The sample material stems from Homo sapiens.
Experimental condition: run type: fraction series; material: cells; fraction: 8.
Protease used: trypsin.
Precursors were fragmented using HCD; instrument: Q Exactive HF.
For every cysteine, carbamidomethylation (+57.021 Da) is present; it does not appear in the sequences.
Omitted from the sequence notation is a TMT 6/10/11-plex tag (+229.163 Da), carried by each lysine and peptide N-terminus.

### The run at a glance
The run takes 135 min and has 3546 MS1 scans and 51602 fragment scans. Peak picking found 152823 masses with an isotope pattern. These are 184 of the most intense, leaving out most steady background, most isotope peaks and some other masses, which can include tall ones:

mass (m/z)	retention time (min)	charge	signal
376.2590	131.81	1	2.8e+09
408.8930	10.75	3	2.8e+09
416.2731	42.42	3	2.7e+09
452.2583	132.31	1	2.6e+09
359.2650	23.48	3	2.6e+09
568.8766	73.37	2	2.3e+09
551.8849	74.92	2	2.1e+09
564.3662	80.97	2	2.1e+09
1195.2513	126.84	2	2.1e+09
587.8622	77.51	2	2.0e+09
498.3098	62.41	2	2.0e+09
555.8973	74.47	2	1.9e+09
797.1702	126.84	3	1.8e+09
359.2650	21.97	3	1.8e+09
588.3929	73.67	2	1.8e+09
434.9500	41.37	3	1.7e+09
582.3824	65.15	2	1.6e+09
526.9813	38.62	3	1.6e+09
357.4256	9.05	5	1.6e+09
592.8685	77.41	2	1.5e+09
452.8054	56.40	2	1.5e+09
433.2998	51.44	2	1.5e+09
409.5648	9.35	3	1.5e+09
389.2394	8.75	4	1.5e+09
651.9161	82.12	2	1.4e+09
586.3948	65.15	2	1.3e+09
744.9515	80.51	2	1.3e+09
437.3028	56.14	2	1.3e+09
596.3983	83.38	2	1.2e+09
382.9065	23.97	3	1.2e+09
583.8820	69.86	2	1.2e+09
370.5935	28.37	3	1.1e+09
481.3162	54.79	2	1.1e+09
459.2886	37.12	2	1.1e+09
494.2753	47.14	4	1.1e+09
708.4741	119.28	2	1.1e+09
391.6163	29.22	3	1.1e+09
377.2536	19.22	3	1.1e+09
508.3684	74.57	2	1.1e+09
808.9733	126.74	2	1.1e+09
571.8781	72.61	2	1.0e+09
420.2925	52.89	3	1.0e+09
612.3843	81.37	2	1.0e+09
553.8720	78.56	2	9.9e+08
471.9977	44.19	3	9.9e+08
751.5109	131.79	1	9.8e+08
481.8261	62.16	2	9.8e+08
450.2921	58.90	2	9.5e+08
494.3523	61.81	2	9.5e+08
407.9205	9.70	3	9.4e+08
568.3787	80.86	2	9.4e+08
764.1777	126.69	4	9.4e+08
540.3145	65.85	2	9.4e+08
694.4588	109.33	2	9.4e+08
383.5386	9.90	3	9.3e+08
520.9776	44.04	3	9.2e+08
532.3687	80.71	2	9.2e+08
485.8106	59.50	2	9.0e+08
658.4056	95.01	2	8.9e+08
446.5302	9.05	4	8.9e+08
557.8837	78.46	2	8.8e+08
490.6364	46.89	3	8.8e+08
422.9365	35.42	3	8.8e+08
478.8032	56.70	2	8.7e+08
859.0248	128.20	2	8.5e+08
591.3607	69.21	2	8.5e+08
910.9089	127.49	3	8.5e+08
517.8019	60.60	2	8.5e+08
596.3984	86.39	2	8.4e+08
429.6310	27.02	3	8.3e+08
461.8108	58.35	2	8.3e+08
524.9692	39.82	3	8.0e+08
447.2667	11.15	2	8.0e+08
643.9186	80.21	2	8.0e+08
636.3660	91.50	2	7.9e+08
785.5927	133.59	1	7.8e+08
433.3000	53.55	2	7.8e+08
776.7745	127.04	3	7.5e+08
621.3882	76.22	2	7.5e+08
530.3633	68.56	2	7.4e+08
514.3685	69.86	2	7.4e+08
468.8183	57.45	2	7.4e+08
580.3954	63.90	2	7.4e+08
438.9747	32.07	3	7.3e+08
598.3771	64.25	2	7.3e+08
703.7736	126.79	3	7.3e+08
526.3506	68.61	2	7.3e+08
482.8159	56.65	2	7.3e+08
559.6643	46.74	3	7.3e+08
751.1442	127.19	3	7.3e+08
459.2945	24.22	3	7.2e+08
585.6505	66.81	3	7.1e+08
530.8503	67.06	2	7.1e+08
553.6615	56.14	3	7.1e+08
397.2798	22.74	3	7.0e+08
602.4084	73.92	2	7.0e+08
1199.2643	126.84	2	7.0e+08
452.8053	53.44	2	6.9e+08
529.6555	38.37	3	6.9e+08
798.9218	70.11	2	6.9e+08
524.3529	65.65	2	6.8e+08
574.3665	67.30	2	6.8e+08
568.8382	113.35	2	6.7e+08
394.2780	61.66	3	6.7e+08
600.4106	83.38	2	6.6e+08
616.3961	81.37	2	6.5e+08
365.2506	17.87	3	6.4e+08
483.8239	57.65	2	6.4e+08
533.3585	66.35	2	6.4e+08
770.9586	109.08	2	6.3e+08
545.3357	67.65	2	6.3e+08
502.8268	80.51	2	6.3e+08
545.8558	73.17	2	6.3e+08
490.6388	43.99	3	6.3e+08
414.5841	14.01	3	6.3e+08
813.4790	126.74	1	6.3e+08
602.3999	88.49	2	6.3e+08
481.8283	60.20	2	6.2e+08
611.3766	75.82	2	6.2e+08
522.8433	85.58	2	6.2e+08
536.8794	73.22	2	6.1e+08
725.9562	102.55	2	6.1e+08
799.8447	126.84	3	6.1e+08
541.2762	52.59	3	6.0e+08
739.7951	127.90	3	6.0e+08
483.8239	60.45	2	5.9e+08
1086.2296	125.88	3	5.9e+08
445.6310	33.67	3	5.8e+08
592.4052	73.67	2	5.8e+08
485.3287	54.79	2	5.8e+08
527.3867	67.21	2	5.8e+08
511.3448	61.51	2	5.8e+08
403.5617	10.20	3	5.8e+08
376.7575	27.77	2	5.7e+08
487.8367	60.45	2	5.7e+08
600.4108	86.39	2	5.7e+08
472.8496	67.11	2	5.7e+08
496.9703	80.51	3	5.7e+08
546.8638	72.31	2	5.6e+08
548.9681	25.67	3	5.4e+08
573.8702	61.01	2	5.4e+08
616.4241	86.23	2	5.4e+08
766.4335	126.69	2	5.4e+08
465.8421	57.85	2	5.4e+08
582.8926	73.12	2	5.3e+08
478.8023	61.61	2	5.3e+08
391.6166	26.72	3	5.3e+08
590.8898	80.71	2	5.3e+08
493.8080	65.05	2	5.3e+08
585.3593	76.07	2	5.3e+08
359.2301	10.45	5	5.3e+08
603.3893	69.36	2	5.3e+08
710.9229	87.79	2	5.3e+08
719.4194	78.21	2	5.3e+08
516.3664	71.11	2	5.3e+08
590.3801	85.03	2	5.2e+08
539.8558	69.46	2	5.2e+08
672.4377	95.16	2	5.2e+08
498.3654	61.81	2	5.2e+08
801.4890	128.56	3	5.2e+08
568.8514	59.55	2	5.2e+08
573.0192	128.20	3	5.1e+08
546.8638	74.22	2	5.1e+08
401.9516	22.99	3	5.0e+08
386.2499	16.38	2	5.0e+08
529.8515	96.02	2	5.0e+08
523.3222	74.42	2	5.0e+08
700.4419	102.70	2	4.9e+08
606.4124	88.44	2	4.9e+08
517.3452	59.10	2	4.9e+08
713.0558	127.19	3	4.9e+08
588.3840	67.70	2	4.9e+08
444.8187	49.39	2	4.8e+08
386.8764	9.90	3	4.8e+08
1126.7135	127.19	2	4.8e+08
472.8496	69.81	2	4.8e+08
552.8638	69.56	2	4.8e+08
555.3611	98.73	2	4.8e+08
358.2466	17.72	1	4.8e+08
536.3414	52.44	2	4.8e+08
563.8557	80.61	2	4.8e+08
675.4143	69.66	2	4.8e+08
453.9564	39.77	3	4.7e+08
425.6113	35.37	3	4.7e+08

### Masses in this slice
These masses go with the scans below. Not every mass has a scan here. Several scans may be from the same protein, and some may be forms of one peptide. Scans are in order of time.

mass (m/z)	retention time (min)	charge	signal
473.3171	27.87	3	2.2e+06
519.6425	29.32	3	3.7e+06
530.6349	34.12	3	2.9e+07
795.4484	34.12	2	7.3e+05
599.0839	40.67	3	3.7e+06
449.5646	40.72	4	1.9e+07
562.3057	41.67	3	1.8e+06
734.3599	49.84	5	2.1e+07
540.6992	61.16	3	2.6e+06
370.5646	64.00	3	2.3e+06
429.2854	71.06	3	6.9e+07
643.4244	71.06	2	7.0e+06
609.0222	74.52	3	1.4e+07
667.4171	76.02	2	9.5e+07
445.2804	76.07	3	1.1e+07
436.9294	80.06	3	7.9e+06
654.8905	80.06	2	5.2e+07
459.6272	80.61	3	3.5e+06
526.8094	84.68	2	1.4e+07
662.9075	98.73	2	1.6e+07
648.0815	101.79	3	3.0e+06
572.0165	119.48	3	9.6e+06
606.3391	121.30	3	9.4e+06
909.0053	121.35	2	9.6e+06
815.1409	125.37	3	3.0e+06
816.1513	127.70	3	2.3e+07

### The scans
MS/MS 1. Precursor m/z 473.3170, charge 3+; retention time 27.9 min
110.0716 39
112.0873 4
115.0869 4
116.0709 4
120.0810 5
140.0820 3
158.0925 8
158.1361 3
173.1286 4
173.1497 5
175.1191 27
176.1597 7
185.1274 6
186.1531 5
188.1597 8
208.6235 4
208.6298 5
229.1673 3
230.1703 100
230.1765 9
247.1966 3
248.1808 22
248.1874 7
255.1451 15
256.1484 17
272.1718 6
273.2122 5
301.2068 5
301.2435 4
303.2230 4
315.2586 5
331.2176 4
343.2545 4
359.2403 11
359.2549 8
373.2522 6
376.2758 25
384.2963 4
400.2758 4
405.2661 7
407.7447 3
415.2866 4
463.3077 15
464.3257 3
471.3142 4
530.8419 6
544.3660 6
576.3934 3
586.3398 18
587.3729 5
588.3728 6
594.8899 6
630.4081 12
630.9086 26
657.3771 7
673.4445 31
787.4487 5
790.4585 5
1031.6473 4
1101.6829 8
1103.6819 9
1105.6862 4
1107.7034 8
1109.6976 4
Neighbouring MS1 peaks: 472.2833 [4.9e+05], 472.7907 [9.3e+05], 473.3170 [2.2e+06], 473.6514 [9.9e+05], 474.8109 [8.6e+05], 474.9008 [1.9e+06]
Annotation: 230.1703 [whole tag], 673.4445 [y4], 376.2758 [y1], 463.3077 [y2], 544.3660 [y6^2+], 373.2522 [b3^2+], 331.2176 [b1], 303.2230 [a1], 576.3934 [y3]
Candidates, best first:
1. TGKPISK 0.80
2. other 0.20
Source protein: Carboxypeptidase D (CPD, O75976), if the peptide is right

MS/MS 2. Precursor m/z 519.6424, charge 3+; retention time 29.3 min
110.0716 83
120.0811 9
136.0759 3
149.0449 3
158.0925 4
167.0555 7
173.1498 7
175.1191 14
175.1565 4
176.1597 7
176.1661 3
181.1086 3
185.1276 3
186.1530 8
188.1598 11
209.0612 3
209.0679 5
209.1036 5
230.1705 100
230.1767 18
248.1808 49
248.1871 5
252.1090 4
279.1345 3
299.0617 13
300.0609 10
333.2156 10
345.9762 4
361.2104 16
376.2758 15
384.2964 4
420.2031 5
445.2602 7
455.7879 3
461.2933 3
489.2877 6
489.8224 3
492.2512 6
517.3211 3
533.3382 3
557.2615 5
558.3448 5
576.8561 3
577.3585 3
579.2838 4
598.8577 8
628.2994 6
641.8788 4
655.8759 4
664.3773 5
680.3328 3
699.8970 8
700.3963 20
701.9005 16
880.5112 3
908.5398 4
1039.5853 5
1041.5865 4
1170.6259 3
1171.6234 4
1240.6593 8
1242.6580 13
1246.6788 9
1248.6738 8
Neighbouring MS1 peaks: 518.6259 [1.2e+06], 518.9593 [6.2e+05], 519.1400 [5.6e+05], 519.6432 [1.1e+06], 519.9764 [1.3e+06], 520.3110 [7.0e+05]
Annotation: 230.1705 [whole tag], 361.2104 [b1], 376.2758 [y1], 333.2156 [a1], 598.8577 [y7^2+], 492.2512 [b2], 579.2838 [b3], 533.3382 [y6^2+], 489.8224 [y5^2+], 680.3328 [b4]
Candidates, best first:
1. MMSTGSKK 0.90
Source protein: Carboxypeptidase D (CPD, O75976)

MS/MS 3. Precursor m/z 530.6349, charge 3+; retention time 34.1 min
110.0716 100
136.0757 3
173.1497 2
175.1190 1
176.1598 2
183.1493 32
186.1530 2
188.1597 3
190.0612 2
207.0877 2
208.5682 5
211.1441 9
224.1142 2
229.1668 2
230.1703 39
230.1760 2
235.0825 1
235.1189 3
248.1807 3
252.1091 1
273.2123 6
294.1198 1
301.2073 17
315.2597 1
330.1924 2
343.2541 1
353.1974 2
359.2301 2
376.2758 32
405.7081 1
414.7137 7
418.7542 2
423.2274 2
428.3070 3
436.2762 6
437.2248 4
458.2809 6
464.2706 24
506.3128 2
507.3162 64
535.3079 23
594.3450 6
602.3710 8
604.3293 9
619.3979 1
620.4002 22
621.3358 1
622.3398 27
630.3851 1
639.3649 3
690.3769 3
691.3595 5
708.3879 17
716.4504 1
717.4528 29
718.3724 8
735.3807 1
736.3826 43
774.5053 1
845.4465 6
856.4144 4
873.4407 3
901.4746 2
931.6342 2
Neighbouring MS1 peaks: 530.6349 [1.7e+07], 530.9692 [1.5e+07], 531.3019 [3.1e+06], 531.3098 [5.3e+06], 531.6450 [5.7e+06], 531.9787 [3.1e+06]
Annotation: 110.0716 [H immonium], 507.3162 [y2], 736.3826 [b5], 230.1703 [whole tag], 376.2758 [y1], 183.1493 [PI-CO internal], 717.4528 [y4], 622.3398 [b4], 464.2706 [b2], 535.3079 [b3], 620.4002 [y3], 708.3879 [a5], 301.2073 [b1], 211.1441 [PI internal], 604.3293 [b4-H2O], 718.3724 [b5-H2O], 273.2123 [a1], 845.4465 [a6], 436.2762 [a2], 594.3450 [a4], 437.2248 [b6^2+], 856.4144 [b6-NH3], 136.0757 [Y immonium], 873.4407 [b6], 235.1189 [HP internal], 359.2301 [y4^2+], 224.1142 [NH-CO internal], 252.1091 [NH internal]
Candidates, best first:
1. AYASNHPIMK 0.99
Source protein: Carboxypeptidase D (CPD, O75976)

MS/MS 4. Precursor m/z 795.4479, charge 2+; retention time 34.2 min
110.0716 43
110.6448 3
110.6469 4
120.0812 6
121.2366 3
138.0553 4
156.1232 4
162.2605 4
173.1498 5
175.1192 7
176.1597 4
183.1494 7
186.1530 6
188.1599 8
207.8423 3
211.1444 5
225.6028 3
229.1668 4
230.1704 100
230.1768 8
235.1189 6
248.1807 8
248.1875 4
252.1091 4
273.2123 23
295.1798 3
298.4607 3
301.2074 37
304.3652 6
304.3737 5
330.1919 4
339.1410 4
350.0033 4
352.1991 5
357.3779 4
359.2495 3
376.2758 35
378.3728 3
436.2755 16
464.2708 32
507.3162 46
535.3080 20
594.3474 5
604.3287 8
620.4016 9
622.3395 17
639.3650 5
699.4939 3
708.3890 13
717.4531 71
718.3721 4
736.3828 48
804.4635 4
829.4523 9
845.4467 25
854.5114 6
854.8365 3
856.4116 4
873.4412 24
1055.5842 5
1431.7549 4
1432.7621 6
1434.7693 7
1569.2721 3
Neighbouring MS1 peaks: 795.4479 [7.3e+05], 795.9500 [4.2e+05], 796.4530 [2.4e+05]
The same neutral mass as scan 3, at another charge and at about the same time. The peaks in common include that scan's b3, b4, b5, b6, y1, y2, y3 and y4.
Annotation: 230.1704 [whole tag], 717.4531 [y4], 736.3828 [b5], 507.3162 [y2], 110.0716 [H immonium], 301.2074 [b1], 376.2758 [y1], 464.2708 [b2], 845.4467 [a6], 873.4412 [b6], 273.2123 [a1], 535.3080 [b3], 622.3395 [b4], 436.2755 [a2], 708.3890 [a5], 620.4016 [y3], 604.3287 [b4-H2O], 183.1494 [PI-CO internal], 854.5114 [y5], 235.1189 [HP internal], 211.1444 [PI internal], 1055.5842 [y7], 594.3474 [a4], 718.3721 [b5-H2O], 856.4116 [b6-NH3], 252.1091 [NH internal], 339.1410 [SNH internal], 359.2495 [y1-NH3]
Candidates, best first:
1. AYASNHPIMK 0.99
Source protein: Carboxypeptidase D (CPD, O75976)

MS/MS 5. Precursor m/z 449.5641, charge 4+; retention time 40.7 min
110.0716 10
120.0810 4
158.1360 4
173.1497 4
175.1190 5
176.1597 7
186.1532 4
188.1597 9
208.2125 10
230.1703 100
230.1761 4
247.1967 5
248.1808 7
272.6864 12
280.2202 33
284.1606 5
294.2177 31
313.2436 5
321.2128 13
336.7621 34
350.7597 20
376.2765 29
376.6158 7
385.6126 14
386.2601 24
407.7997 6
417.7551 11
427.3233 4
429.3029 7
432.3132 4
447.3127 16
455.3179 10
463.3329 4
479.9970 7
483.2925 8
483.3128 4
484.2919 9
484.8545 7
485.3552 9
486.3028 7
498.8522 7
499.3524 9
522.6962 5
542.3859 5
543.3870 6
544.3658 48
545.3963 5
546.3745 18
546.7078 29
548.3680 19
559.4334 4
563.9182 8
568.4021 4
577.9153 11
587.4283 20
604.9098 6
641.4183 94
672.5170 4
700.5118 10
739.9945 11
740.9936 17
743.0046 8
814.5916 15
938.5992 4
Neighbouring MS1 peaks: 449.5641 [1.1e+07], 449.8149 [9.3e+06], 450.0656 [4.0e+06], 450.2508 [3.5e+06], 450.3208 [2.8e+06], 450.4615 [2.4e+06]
Annotation: 230.1703 [whole tag], 641.4183 [y4], 544.3658 [y3], 294.2177 [b1^2+], 376.2765 [y1], 587.4283 [b1], 350.7597 [b2^2+], 548.3680 [y6^2+], 447.3127 [y2], 385.6126 [b4^3+], 321.2128 [y4^2+], 272.6864 [y3^2+], 577.9153 [b4^2+], 700.5118 [b2], 429.3029 [y2-H2O], 604.9098 [y7^2+], 672.5170 [a2], 559.4334 [a1], 568.4021 [LPK internal]
Candidates, best first:
1. KLPKPPAK 0.99
Source protein: Signal-transducing adaptor protein 2 (STAP2, Q9UGK3)

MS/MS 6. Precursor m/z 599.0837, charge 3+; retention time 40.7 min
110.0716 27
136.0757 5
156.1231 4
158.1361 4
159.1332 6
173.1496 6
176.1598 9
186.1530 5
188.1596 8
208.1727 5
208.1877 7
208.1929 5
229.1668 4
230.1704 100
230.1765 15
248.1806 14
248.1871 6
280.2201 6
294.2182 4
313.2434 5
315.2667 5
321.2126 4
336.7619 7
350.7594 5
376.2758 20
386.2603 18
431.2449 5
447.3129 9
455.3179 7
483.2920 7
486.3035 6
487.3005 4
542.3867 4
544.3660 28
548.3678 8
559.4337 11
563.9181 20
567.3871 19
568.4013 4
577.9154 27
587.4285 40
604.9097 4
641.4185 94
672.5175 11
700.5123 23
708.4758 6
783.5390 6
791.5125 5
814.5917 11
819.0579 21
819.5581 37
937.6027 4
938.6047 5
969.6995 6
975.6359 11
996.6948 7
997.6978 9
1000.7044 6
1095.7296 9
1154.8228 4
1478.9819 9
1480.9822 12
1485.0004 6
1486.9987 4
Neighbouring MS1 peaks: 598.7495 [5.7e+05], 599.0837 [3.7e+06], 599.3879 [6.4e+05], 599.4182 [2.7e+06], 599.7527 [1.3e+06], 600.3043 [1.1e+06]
Same neutral mass as scan 5, at another charge and at about the same time. The peaks in common include that scan's b4^2+, y1, y2, y3, y4, y4^2+, y6^2+ and y7^2+.
Annotation: 230.1704 [whole tag], 641.4185 [y4], 587.4285 [b1], 544.3660 [y3], 577.9154 [b4^2+], 700.5123 [b2], 376.2758 [y1], 672.5175 [a2], 559.4337 [a1], 1095.7296 [y6], 447.3129 [y2], 548.3678 [y6^2+], 350.7594 [b2^2+], 294.2182 [b1^2+], 1154.8228 [b4], 568.4013 [LPK internal], 321.2126 [y4^2+], 604.9097 [y7^2+]
Candidates, best first:
1. KLPKPPAK 0.99
Source protein: Signal-transducing adaptor protein 2 (STAP2, Q9UGK3)

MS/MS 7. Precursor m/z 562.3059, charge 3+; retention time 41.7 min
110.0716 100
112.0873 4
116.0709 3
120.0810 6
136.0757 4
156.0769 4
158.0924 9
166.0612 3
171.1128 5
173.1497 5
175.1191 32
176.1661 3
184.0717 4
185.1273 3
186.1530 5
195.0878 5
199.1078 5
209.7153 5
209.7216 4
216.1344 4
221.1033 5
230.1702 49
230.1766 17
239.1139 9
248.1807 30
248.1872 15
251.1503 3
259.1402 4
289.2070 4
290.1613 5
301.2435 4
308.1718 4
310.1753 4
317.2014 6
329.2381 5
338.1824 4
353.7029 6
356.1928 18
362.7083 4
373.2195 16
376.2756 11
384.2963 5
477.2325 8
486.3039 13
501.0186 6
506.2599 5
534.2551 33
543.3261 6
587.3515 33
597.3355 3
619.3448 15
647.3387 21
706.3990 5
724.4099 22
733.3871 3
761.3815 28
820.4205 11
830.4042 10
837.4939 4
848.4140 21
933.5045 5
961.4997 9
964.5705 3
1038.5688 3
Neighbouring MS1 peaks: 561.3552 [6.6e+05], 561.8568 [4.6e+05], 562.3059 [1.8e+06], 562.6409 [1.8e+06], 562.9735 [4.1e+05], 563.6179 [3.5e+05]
Annotation: 110.0716 [H immonium], 230.1702 [whole tag], 534.2551 [b3], 587.3515 [y5], 175.1191 [y1], 761.3815 [b5], 724.4099 [y6], 848.4140 [b6], 647.3387 [b4], 356.1928 [y3-NH3], 373.2195 [y3], 619.3448 [a4], 486.3039 [y4], 820.4205 [a6], 830.4042 [b6-H2O], 961.4997 [b7], 239.1139 [HT internal], 158.0924 [y1-NH3], 477.2325 [b2], 317.2014 [b1], 353.7029 [y6-H2O^2+], 221.1033 [HT-H2O internal], 933.5045 [a7], 199.1078 [PT internal], 171.1128 [GI internal], 506.2599 [a3], 706.3990 [y6-H2O], 837.4939 [y7], 112.0873 [R-NH3 immonium], 259.1402 [y2-NH3], 338.1824 [SLH internal], 362.7083 [y6^2+], 289.2070 [a1], 1038.5688 [y9], 733.3871 [a5], 251.1503 [LH internal]
Candidates, best first:
1. SCGINSLHTLPTR 0.99
Source protein: tRNA (34-2'-O)-methyltransferase regulator WDR6 (WDR6, Q9NNW5)

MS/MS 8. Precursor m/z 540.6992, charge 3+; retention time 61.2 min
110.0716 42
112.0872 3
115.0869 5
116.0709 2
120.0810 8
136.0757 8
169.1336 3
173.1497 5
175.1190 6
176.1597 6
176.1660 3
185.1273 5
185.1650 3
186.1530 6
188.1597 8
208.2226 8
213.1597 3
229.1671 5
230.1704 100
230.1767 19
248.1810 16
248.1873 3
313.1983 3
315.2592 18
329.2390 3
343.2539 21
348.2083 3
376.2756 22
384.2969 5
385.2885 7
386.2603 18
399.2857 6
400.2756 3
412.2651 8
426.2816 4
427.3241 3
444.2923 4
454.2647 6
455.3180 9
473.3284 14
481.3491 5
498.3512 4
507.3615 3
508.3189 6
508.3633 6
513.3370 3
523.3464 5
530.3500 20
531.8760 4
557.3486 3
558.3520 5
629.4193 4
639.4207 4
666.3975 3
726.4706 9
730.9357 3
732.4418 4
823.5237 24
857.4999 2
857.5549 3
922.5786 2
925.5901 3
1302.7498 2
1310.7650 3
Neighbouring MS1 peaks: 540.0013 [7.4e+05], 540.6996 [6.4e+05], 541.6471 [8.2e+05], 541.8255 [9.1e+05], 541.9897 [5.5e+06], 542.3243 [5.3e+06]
Annotation: 230.1704 [whole tag], 823.5237 [y6], 376.2756 [y1], 343.2539 [b1], 530.3500 [y3], 315.2592 [a1], 473.3284 [y2], 726.4706 [y5], 455.3180 [y2-H2O], 412.2651 [y6^2+], 399.2857 [b3^2+], 639.4207 [y8^2+], 629.4193 [y4]
Candidates, best first:
1. LPKPPVGPK 0.99
Source protein: Signal-transducing adaptor protein 2 (STAP2, Q9UGK3)

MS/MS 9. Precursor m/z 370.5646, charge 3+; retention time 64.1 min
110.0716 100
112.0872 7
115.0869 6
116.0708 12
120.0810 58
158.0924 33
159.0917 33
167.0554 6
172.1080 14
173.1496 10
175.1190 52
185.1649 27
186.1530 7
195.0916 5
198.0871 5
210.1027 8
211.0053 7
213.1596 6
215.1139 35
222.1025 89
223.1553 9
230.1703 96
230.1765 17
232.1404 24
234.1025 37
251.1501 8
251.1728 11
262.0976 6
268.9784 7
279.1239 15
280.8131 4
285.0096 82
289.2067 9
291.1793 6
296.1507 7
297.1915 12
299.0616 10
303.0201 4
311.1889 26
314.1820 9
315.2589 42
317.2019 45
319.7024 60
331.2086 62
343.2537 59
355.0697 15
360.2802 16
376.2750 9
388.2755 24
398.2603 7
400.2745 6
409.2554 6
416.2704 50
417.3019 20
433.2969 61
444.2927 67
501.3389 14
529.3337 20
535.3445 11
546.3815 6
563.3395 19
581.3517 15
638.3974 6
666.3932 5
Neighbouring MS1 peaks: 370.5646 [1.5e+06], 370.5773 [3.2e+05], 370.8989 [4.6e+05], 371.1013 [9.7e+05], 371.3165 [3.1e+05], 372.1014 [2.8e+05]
Annotation: 110.0716 [H immonium], 230.1703 [whole tag], 444.2927 [y4], 331.2086 [y3], 343.2537 [b1], 175.1190 [y1], 315.2589 [a1], 215.1139 [y2-NH3], 158.0924 [y1-NH3], 159.0917 [W immonium], 232.1404 [y2], 529.3337 [b2], 581.3517 [y5], 501.3389 [a2], 314.1820 [y3-NH3], 112.0872 [R-NH3 immonium], 291.1793 [y5^2+], 638.3974 [a3], 666.3932 [b3]
Candidates, best first:
1. LWHLVGR 0.99
Source protein: tRNA (34-2'-O)-methyltransferase regulator WDR6 (WDR6, Q9NNW5)

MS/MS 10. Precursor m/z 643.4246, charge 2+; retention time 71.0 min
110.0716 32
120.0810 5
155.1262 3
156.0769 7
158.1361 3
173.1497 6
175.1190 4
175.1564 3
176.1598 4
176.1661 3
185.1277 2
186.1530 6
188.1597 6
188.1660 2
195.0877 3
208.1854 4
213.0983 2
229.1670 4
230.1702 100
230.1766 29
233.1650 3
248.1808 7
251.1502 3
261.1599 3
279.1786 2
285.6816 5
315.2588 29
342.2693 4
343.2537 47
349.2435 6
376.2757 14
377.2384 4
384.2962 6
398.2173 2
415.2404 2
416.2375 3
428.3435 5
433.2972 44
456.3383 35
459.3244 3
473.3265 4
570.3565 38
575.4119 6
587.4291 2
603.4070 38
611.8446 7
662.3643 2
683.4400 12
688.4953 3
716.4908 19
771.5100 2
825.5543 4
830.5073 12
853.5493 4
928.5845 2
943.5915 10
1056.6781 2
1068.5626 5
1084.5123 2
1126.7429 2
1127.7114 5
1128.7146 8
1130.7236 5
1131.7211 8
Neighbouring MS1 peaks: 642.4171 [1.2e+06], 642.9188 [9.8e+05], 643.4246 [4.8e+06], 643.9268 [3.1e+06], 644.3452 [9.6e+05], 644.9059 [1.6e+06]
Annotation: 230.1702 [whole tag], 343.2537 [b1], 433.2972 [y2], 603.4070 [b3], 570.3565 [y3], 456.3383 [b2], 110.0716 [H immonium], 315.2588 [a1], 716.4908 [b4], 376.2757 [y1], 830.5073 [y5], 683.4400 [y4], 943.5915 [y6], 575.4119 [a3], 428.3435 [a2], 120.0810 [F immonium], 853.5493 [b5], 825.5543 [a5], 688.4953 [a4], 195.0877 [HG internal], 261.1599 [IF internal], 233.1650 [IF-CO internal], 251.1502 [LH internal], 398.2173 [FLH internal]
Candidates, best first:
1. IIFLHGK 0.99
Source protein: m7GpppX diphosphatase (DCPS, Q96C86)

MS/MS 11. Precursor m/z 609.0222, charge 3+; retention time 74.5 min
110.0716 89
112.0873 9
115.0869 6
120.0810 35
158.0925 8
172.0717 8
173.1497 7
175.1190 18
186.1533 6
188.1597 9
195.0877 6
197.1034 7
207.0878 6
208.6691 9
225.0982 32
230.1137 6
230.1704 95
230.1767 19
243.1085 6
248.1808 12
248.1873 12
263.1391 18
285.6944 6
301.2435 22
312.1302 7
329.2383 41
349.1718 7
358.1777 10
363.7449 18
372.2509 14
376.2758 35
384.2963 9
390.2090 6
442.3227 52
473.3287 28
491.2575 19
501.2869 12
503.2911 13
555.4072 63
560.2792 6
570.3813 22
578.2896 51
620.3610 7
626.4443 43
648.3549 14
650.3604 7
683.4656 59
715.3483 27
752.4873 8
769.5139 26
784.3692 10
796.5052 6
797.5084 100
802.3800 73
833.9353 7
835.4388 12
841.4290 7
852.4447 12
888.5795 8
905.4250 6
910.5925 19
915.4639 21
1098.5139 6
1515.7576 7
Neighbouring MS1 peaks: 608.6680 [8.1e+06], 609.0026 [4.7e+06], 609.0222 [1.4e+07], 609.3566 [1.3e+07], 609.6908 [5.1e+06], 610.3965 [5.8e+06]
Annotation: 797.5084 [b6], 230.1704 [whole tag], 110.0716 [H immonium], 802.3800 [y7], 555.4072 [b3], 683.4656 [b5], 442.3227 [b2], 578.2896 [y5], 626.4443 [b4], 329.2383 [b1], 225.0982 [SH internal], 715.3483 [y6], 769.5139 [a6], 301.2435 [a1], 915.4639 [y8], 491.2575 [y4], 910.5925 [b7], 175.1190 [y1], 358.1777 [y6^2+], 784.3692 [y7-H2O], 112.0873 [R-NH3 immonium], 158.0925 [y1-NH3], 172.0717 [GN internal], 197.1034 [SH-CO internal], 349.1718 [y6-H2O^2+], 312.1302 [SHS internal], 560.2792 [y5-H2O], 207.0878 [SH-H2O internal], 230.1137 [TQ internal], 243.1085 [AGN internal], 390.2090 [y3]
Candidates, best first:
1. VILAGNLLSHSTQSR 0.99
Source protein: DNA polymerase delta subunit 2 (POLD2, P49005)

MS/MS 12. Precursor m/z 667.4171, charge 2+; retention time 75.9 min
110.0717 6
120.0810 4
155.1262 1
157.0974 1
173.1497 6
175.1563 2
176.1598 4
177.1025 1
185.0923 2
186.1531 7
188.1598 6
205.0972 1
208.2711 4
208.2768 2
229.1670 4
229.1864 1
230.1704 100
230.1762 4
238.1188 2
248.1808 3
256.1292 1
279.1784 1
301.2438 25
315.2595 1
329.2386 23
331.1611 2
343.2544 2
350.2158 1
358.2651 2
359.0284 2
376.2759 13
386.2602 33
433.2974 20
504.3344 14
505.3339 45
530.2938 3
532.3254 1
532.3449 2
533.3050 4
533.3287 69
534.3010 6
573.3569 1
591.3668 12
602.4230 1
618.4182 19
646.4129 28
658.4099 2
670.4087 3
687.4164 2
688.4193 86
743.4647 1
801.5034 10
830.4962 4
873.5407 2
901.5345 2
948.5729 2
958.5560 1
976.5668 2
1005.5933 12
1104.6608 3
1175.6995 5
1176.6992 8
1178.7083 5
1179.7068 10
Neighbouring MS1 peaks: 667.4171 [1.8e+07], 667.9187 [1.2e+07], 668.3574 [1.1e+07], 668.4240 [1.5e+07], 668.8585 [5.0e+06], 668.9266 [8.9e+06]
Annotation: 230.1704 [whole tag], 688.4193 [y5], 533.3287 [b3], 505.3339 [a3], 386.2602 [b2], 646.4129 [b4], 301.2438 [a1], 329.2386 [b1], 433.2974 [y2], 618.4182 [a4], 504.3344 [y3], 376.2759 [y1], 1005.5933 [y8], 591.3668 [y4], 801.5034 [y6], 120.0810 [F immonium], 830.4962 [b6], 670.4087 [y5-H2O], 948.5729 [y7], 901.5345 [b7], 185.0923 [PS internal], 873.5407 [a7], 358.2651 [a2], 658.4099 [parent-H2O^2+], 238.1188 [PSA-H2O internal], 177.1025 [GF-CO internal], 573.3569 [y4-H2O], 958.5560 [b8], 743.4647 [b5], 157.0974 [PS-CO internal], 205.0972 [GF internal], 256.1292 [PSA internal]
Candidates, best first:
1. VGFLPSAGK 0.99
Source protein: Acylamino-acid-releasing enzyme (APEH, P13798)

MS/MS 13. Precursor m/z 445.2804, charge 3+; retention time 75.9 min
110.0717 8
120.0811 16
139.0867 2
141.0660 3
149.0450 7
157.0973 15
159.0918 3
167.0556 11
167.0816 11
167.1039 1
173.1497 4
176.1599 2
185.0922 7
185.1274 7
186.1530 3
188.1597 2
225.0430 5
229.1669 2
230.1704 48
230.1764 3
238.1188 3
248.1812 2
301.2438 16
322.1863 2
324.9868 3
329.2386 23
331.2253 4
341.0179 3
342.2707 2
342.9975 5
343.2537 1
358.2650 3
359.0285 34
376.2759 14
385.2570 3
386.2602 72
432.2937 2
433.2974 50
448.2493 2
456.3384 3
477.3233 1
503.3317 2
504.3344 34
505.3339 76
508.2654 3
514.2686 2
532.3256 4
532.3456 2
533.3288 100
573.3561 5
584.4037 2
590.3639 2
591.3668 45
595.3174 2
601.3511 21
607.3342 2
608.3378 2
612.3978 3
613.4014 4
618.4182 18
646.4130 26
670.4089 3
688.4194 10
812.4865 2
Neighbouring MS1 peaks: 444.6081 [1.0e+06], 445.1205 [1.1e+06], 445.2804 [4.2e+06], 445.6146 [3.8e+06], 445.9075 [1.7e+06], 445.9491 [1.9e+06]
Same neutral mass as scan 12, in a different charge state and at about the same time. Shared peaks include that scan's b2, b3, b4, y1, y2, y3, y4 and y5.
Annotation: 533.3288 [b3], 505.3339 [a3], 386.2602 [b2], 433.2974 [y2], 230.1704 [whole tag], 591.3668 [y4], 504.3344 [y3], 646.4130 [b4], 329.2386 [b1], 618.4182 [a4], 301.2438 [a1], 120.0811 [F immonium], 157.0973 [PS-CO internal], 376.2759 [y1], 167.0816 [PS-H2O internal], 688.4194 [y5], 185.0922 [PS internal], 573.3561 [y4-H2O], 358.2650 [a2], 670.4089 [y5-H2O], 812.4865 [b6-H2O]
Candidates, best first:
1. VGFLPSAGK 0.99
Source protein: Acylamino-acid-releasing enzyme (APEH, P13798)

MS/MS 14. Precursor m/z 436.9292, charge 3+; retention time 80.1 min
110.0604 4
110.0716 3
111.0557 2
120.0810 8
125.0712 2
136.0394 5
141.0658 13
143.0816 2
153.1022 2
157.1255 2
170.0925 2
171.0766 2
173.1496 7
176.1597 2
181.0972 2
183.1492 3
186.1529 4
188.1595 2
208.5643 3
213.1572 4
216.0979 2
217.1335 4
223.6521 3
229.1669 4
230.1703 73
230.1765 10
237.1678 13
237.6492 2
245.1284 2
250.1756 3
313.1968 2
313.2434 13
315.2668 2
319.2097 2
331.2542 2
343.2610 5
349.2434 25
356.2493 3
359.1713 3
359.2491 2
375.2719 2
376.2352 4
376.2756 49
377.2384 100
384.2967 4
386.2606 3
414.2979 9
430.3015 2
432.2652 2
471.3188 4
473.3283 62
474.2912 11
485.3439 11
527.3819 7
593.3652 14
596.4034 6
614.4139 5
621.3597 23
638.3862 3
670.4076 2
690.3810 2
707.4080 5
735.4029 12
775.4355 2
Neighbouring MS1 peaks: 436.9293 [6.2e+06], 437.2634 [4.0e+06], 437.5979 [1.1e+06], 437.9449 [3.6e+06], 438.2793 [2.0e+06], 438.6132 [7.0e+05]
Annotation: 377.2384 [b1], 230.1703 [whole tag], 473.3283 [y2], 376.2756 [y1], 349.2434 [a1], 621.3597 [b3], 593.3652 [a3], 237.1678 [y2^2+], 735.4029 [b4], 474.2912 [b2], 120.0810 [F immonium], 707.4080 [a4], 217.1335 [PF-CO internal], 359.1713 [PFN internal], 245.1284 [PF internal], 670.4076 [y4-H2O], 359.2491 [y1-NH3], 216.0979 [NT internal]
Candidates, best first:
1. FPFNTPK 0.99
Source protein: Asparagine synthetase [glutamine-hydrolyzing] (ASNS, P08243)

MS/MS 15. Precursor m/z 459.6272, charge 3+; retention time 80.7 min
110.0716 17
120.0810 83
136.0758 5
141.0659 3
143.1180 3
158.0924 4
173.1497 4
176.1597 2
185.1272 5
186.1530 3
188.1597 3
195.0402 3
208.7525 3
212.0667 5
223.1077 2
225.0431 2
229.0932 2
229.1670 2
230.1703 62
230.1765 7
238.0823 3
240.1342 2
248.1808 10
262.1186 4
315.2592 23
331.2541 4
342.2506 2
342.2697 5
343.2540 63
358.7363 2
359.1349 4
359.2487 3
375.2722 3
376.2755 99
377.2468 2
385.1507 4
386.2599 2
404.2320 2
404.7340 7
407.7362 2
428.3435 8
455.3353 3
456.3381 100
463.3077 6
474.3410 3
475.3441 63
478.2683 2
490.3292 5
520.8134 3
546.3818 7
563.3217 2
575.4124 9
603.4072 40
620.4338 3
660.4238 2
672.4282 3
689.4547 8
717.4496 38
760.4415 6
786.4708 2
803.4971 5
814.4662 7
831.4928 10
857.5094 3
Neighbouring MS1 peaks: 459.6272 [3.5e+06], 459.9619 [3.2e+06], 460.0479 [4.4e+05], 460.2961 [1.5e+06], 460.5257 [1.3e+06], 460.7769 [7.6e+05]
Annotation: 456.3381 [b2], 376.2755 [y1], 120.0810 [F immonium], 343.2540 [b1], 475.3441 [y2], 230.1703 [whole tag], 603.4072 [b3], 717.4496 [b4], 315.2592 [a1], 831.4928 [b5], 575.4124 [a3], 689.4547 [a4], 428.3435 [a2], 546.3818 [y3], 814.4662 [b5-NH3], 803.4971 [a5], 262.1186 [FN internal], 359.2487 [y1-NH3], 229.0932 [NN internal], 660.4238 [y4]
Candidates, best first:
1. ILFNNAVK 0.99
Source protein: Asparagine synthetase [glutamine-hydrolyzing] (ASNS, P08243)

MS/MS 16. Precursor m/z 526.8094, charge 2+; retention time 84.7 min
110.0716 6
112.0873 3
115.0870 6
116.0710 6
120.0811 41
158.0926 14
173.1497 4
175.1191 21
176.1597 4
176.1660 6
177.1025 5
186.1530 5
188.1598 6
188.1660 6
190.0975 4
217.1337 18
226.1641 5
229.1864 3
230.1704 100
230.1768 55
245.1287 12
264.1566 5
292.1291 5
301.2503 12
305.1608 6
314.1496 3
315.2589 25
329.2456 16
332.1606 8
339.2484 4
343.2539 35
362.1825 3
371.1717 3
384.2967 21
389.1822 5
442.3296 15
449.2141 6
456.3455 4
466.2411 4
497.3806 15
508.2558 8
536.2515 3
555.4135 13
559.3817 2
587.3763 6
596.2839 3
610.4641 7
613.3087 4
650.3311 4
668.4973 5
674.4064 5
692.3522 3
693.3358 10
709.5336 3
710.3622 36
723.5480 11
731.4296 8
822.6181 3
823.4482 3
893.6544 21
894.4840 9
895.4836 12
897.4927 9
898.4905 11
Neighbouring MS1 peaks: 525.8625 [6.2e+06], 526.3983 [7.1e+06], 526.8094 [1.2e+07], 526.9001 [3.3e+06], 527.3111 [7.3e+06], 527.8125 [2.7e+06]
Annotation: 230.1704 [whole tag], 120.0811 [F immonium], 710.3622 [y6], 343.2539 [b1], 315.2589 [a1], 175.1191 [y1], 158.0926 [y1-NH3], 693.3358 [y6-NH3], 731.4296 [b5], 332.1606 [PFS internal], 587.3763 [b3], 305.1608 [y2-NH3], 449.2141 [y4-NH3], 674.4064 [b4], 292.1291 [FSG internal], 389.1822 [PFSG internal], 613.3087 [y5], 466.2411 [y4], 362.1825 [y3-NH3], 112.0873 [R-NH3 immonium], 314.1496 [PFS-H2O internal], 536.2515 [PFSGF internal], 692.3522 [y6-H2O], 596.2839 [y5-NH3], 559.3817 [a3]
Candidates, best first:
1. LPFSGFR 0.99
Source protein: m7GpppX diphosphatase (DCPS, Q96C86)

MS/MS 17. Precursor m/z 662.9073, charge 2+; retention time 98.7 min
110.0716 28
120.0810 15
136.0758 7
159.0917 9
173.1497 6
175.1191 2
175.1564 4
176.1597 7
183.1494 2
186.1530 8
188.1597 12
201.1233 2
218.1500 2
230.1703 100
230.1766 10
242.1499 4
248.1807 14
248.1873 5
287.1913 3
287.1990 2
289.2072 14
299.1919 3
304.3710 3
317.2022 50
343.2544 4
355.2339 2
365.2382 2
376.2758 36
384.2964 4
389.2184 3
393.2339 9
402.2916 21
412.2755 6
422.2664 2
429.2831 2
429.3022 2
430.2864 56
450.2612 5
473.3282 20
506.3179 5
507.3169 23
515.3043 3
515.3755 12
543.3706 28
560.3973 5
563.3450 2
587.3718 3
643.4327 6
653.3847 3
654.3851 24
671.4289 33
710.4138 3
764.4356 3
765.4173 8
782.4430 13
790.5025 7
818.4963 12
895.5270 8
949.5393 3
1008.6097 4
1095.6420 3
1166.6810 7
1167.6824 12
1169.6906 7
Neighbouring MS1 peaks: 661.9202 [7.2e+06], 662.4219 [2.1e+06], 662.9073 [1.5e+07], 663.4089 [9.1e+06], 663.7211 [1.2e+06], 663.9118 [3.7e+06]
Annotation: 230.1703 [whole tag], 430.2864 [b2], 317.2022 [b1], 376.2758 [y1], 671.4289 [b4], 543.3706 [b3], 654.3851 [y3], 507.3169 [y2], 402.2916 [a2], 120.0810 [F immonium], 289.2072 [a1], 782.4430 [y4], 818.4963 [b5], 515.3755 [a3], 765.4173 [y4-NH3], 895.5270 [y5], 790.5025 [a5], 643.4327 [a4], 412.2755 [b2-H2O], 1008.6097 [y6], 242.1499 [IQ internal], 949.5393 [b6], 764.4356 [y4-H2O], 389.2184 [IQF internal], 355.2339 [LIQ internal]
Candidates, best first:
1. SLIQFMK 0.99
Source protein: Carboxypeptidase D (CPD, O75976)

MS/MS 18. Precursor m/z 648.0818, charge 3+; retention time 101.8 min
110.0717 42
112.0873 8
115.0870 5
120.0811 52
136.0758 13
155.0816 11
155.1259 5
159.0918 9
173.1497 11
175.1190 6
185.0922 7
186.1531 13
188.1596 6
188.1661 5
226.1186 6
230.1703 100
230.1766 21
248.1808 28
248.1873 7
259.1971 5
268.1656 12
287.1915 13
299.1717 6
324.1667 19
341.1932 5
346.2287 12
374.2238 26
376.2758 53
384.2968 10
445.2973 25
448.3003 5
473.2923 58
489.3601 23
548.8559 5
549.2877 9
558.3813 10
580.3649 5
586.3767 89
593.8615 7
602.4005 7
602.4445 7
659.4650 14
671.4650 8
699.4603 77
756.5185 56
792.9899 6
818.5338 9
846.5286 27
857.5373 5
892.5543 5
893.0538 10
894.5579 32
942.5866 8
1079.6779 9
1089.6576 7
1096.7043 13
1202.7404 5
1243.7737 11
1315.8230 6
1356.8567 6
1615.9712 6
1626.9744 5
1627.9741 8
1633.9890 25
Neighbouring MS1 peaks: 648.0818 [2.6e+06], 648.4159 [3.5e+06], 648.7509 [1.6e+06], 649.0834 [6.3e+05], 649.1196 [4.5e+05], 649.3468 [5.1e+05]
Annotation: 230.1703 [whole tag], 586.3767 [b4], 699.4603 [b5], 473.2923 [b3], 756.5185 [y5], 376.2758 [y1], 120.0811 [F immonium], 846.5286 [b6], 374.2238 [b2], 445.2973 [a3], 489.3601 [y2], 659.4650 [y4], 287.1915 [b1], 1096.7043 [y8], 346.2287 [a2], 268.1656 [PGL internal], 155.0816 [PG internal], 1243.7737 [y9], 558.3813 [a4], 818.5338 [a6], 1079.6779 [y8-NH3], 671.4650 [a5], 112.0873 [R-NH3 immonium], 593.8615 [b9^2+], 602.4445 [y3], 185.0922 [PS internal], 1356.8567 [y10], 259.1971 [a1], 548.8559 [y8^2+], 341.1932 [PSR internal], 448.3003 [y6-NH3^2+]
Candidates, best first:
1. GSVLLFPSRPGLLK 0.99
Source protein: tRNA (34-2'-O)-methyltransferase regulator WDR6 (WDR6, Q9NNW5)

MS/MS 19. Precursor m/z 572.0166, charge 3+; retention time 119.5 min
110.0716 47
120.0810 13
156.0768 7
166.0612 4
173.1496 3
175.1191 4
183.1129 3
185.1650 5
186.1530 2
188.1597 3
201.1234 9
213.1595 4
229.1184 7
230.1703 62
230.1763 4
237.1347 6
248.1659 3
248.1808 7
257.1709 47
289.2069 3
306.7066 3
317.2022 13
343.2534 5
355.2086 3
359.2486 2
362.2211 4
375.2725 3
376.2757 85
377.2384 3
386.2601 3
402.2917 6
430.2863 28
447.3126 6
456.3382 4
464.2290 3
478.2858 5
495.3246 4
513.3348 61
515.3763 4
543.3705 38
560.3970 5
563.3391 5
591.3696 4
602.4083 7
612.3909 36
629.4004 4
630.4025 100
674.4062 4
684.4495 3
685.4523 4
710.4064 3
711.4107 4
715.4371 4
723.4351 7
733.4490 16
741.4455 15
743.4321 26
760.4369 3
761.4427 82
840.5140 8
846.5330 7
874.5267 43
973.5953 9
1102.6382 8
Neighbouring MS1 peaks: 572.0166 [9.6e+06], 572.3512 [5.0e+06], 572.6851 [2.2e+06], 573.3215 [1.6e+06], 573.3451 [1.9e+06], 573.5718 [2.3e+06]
Annotation: 630.4025 [b4], 376.2757 [y1], 761.4427 [b5], 230.1703 [whole tag], 513.3348 [y2], 110.0716 [H immonium], 257.1709 [y2^2+], 874.5267 [b6], 543.3705 [b3], 430.2863 [b2], 743.4321 [b5-H2O], 733.4490 [a5], 741.4455 [y4], 317.2022 [b1], 201.1234 [LS internal], 973.5953 [b7], 1102.6382 [b8], 840.5140 [y5], 846.5330 [a6], 602.4083 [a4], 723.4351 [y4-H2O], 229.1184 [VE internal], 402.2917 [a2], 237.1347 [VH internal], 185.1650 [LV-CO internal], 362.2211 [y4-H2O^2+], 515.3763 [a3], 213.1595 [LV internal], 495.3246 [y2-H2O], 183.1129 [LS-H2O internal], 306.7066 [y3^2+], 289.2069 [a1], 359.2486 [y1-NH3]
Candidates, best first:
1. SLLSMLVEVHK 0.99
Source protein: Carboxypeptidase D (CPD, O75976)

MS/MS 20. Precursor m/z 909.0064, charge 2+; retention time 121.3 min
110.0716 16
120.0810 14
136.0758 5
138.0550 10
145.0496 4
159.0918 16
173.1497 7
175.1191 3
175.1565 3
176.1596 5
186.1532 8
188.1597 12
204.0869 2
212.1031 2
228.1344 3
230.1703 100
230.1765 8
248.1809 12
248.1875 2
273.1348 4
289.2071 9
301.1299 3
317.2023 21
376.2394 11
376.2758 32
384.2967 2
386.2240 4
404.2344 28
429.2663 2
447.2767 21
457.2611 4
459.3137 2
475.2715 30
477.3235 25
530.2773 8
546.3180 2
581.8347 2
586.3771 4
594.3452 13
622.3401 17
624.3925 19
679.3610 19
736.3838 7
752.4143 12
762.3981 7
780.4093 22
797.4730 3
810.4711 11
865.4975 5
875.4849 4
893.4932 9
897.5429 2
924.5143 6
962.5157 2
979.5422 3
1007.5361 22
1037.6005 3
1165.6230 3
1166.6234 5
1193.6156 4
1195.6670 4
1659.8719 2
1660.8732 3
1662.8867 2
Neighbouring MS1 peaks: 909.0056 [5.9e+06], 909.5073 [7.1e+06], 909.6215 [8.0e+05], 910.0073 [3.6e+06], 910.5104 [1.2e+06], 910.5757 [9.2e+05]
Annotation: 230.1703 [whole tag], 376.2758 [y1], 475.2715 [b3], 404.2344 [b2], 477.3235 [y2], 1007.5361 [b8], 780.4093 [b6], 317.2023 [b1], 447.2767 [a3], 679.3610 [b5], 624.3925 [y3], 622.3401 [b4], 159.0918 [W immonium], 120.0810 [F immonium], 594.3452 [a4], 752.4143 [a6], 376.2394 [a2], 810.4711 [y4], 289.2071 [a1], 893.4932 [b7], 762.3981 [b6-H2O], 924.5143 [y5], 865.4975 [a7], 1166.6234 [a9 isotope], 1193.6156 [b9], 457.2611 [b3-H2O], 386.2240 [b2-H2O], 273.1348 [NW-CO internal], 1195.6670 [y8], 875.4849 [b7-H2O], 1165.6230 [a9], 979.5422 [a8], 228.1344 [LN internal], 1037.6005 [y6], 301.1299 [NW internal], 459.3137 [y2-H2O]
Candidates, best first:
1. SSAFGTLNWFTK 0.99
Source protein: Anoctamin-6 (ANO6, Q4KMQ2)

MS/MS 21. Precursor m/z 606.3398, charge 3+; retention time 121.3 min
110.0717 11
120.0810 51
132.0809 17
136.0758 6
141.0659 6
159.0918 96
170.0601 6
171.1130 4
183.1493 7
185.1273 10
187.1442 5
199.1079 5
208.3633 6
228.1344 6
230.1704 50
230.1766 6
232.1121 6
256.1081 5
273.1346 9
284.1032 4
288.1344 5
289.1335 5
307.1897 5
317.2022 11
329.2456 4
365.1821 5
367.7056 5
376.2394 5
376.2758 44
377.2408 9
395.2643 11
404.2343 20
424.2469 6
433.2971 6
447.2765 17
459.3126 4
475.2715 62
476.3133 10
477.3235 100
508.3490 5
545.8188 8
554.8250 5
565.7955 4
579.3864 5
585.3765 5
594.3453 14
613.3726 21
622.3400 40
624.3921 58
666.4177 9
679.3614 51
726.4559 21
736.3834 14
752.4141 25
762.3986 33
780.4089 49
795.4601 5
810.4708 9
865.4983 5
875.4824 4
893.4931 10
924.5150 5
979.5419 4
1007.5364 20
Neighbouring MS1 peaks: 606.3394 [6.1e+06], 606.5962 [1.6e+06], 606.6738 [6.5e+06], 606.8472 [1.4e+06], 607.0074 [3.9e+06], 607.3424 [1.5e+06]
The same neutral mass as scan 20, in a different charge state and at about the same time. Shared peaks include that scan's b6, b7, b8, y1, y2, y3, y4 and y5.
Annotation: 477.3235 [y2], 159.0918 [W immonium], 475.2715 [b3], 624.3921 [y3], 120.0810 [F immonium], 679.3614 [b5], 230.1704 [whole tag], 780.4089 [b6], 376.2758 [y1], 622.3400 [b4], 762.3986 [b6-H2O], 752.4141 [a6], 1007.5364 [b8], 404.2343 [b2], 447.2765 [a3], 594.3453 [a4], 317.2022 [b1], 893.4931 [b7], 810.4708 [y4], 228.1344 [LN internal], 376.2394 [a2], 865.4983 [a7], 924.5150 [y5], 875.4824 [b7-H2O], 979.5419 [a8], 459.3126 [y2-H2O]
Candidates, best first:
1. SSAFGTLNWFTK 0.99
Source protein: Anoctamin-6 (ANO6, Q4KMQ2)

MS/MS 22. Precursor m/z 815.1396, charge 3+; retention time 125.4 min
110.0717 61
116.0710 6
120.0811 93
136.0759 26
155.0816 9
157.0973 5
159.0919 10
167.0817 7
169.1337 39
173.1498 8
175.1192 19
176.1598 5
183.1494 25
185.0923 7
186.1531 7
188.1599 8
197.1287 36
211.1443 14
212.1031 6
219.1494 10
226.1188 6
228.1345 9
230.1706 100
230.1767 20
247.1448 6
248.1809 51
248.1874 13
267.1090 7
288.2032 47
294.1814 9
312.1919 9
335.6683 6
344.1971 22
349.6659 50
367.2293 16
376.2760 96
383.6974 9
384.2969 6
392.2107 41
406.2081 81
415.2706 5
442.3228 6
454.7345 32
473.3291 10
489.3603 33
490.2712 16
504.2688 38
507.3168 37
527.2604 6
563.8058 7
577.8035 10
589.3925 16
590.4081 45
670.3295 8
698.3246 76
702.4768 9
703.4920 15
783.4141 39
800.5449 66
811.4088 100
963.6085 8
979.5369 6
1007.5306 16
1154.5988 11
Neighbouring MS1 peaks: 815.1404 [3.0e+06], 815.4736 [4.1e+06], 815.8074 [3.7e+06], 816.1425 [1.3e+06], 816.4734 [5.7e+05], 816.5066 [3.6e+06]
Annotation: 811.4088 [b5], 230.1706 [whole tag], 376.2760 [y1], 120.0811 [F immonium], 406.2081 [b5^2+], 698.3246 [b4], 800.5449 [y5], 110.0717 [H immonium], 349.6659 [b4^2+], 590.4081 [y3], 783.4141 [a5], 169.1337 [PV-CO internal], 504.2688 [b7^2+], 197.1287 [PV internal], 489.3603 [y2], 454.7345 [b6^2+], 136.0759 [Y immonium], 183.1494 [IP-CO internal], 344.1971 [PVF internal], 367.2293 [b1], 1007.5306 [b7], 703.4920 [y4], 211.1443 [IP internal], 1154.5988 [b8], 577.8035 [b8^2+], 219.1494 [VF-CO internal], 228.1345 [NI internal], 312.1919 [PLT internal], 294.1814 [PLT-H2O internal], 963.6085 [y6], 670.3295 [a4], 527.2604 [b2], 247.1448 [VF internal], 979.5369 [a7]
Candidates, best first:
1. HCGNIPVFVINYPLTLK 0.99
Source protein: Asparaginyl-tRNA synthetase (NARS2, Q96I59)

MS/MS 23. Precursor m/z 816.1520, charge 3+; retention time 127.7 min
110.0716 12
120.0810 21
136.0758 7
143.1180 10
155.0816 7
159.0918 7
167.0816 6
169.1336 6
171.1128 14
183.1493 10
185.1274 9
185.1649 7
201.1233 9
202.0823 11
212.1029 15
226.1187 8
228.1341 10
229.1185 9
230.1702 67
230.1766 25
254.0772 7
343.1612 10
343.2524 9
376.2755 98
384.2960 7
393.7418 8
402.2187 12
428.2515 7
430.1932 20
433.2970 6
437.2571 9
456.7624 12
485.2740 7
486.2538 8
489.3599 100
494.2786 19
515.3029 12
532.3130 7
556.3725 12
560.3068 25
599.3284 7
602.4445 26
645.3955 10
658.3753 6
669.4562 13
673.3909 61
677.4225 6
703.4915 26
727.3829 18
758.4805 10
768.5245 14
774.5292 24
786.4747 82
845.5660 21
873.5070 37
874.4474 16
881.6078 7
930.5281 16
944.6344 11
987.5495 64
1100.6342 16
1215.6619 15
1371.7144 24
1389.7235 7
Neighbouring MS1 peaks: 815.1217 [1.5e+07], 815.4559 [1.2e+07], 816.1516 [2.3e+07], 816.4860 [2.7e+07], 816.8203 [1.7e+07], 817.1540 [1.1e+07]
Annotation: 489.3599 [y2], 376.2755 [y1], 786.4747 [b5], 230.1702 [whole tag], 987.5495 [b8], 673.3909 [b4], 873.5070 [b6], 703.4915 [y4], 602.4445 [y3], 560.3068 [b3], 1371.7144 [b12-H2O], 774.5292 [y5], 845.5660 [y6], 930.5281 [b7], 1100.6342 [b9], 1215.6619 [b10], 171.1128 [GL internal], 944.6344 [y7], 202.0823 [SGG internal], 758.4805 [a5], 645.3955 [a4], 143.1180 [GL-CO internal], 228.1341 [GGL internal], 343.1612 [GGLD internal], 343.2524 [b1], 229.1185 [LD internal], 201.1233 [LS internal], 1389.7235 [b12], 532.3130 [a3]
Candidates, best first:
1. IGCLLSGGLDSSLVAATLLK 0.99
Source protein: Asparagine synthetase [glutamine-hydrolyzing] (ASNS, P08243)

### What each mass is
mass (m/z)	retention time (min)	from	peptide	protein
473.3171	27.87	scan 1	TGKPISK (uncertain)	CPD, if the peptide is right
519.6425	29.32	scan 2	MMSTGSKK	CPD
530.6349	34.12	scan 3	AYASNHPIMK	CPD
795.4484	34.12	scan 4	AYASNHPIMK	CPD
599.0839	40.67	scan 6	KLPKPPAK	STAP2
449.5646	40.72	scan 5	KLPKPPAK	STAP2
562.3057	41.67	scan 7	SCGINSLHTLPTR	WDR6
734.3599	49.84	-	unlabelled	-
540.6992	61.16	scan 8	LPKPPVGPK	STAP2
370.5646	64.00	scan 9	LWHLVGR	WDR6
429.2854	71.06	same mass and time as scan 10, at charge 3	IIFLHGK	DCPS
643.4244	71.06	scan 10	IIFLHGK	DCPS
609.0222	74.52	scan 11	VILAGNLLSHSTQSR	POLD2
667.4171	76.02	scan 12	VGFLPSAGK	APEH
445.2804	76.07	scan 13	VGFLPSAGK	APEH
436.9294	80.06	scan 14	FPFNTPK	ASNS
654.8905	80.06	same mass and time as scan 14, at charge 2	FPFNTPK	ASNS
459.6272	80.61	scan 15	ILFNNAVK	ASNS
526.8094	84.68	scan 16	LPFSGFR	DCPS
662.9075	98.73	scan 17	SLIQFMK	CPD
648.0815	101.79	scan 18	GSVLLFPSRPGLLK	WDR6
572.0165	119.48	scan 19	SLLSMLVEVHK	CPD
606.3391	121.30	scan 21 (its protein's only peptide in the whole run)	SSAFGTLNWFTK	ANO6 (rests on one peptide)
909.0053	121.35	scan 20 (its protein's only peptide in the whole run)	SSAFGTLNWFTK	ANO6 (rests on one peptide)
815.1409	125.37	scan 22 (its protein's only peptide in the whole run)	HCGNIPVFVINYPLTLK	NARS2 (rests on one peptide)
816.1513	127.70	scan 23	IGCLLSGGLDSSLVAATLLK	ASNS

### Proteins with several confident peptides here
- Scans 2, 3, 4, 17 and 19: 4 peptides of Carboxypeptidase D (CPD, O75976). These scans cover residues 294-303, 784-790, 1203-1213 and 1350-1357 of its 1380 residues. Scan 1 may belong here too.
- Scans 5, 6 and 8: 2 peptides of Signal-transducing adaptor protein 2 (STAP2, Q9UGK3). These scans cover residues 340-356 of its 403 residues.
- Scans 7, 9 and 18: 3 peptides of tRNA (34-2'-O)-methyltransferase regulator WDR6 (WDR6, Q9NNW5). These scans cover residues 324-330, 513-526 and 980-992 of its 1121 residues.
- Scans 10 and 16: 2 peptides of m7GpppX diphosphatase (DCPS, Q96C86). These scans cover residues 42-48 and 61-67 of its 337 residues.
- Scans 14, 15 and 23: 3 peptides of Asparagine synthetase [glutamine-hydrolyzing] (ASNS, P08243). These scans cover residues 237-244, 253-272 and 505-511 of its 561 residues.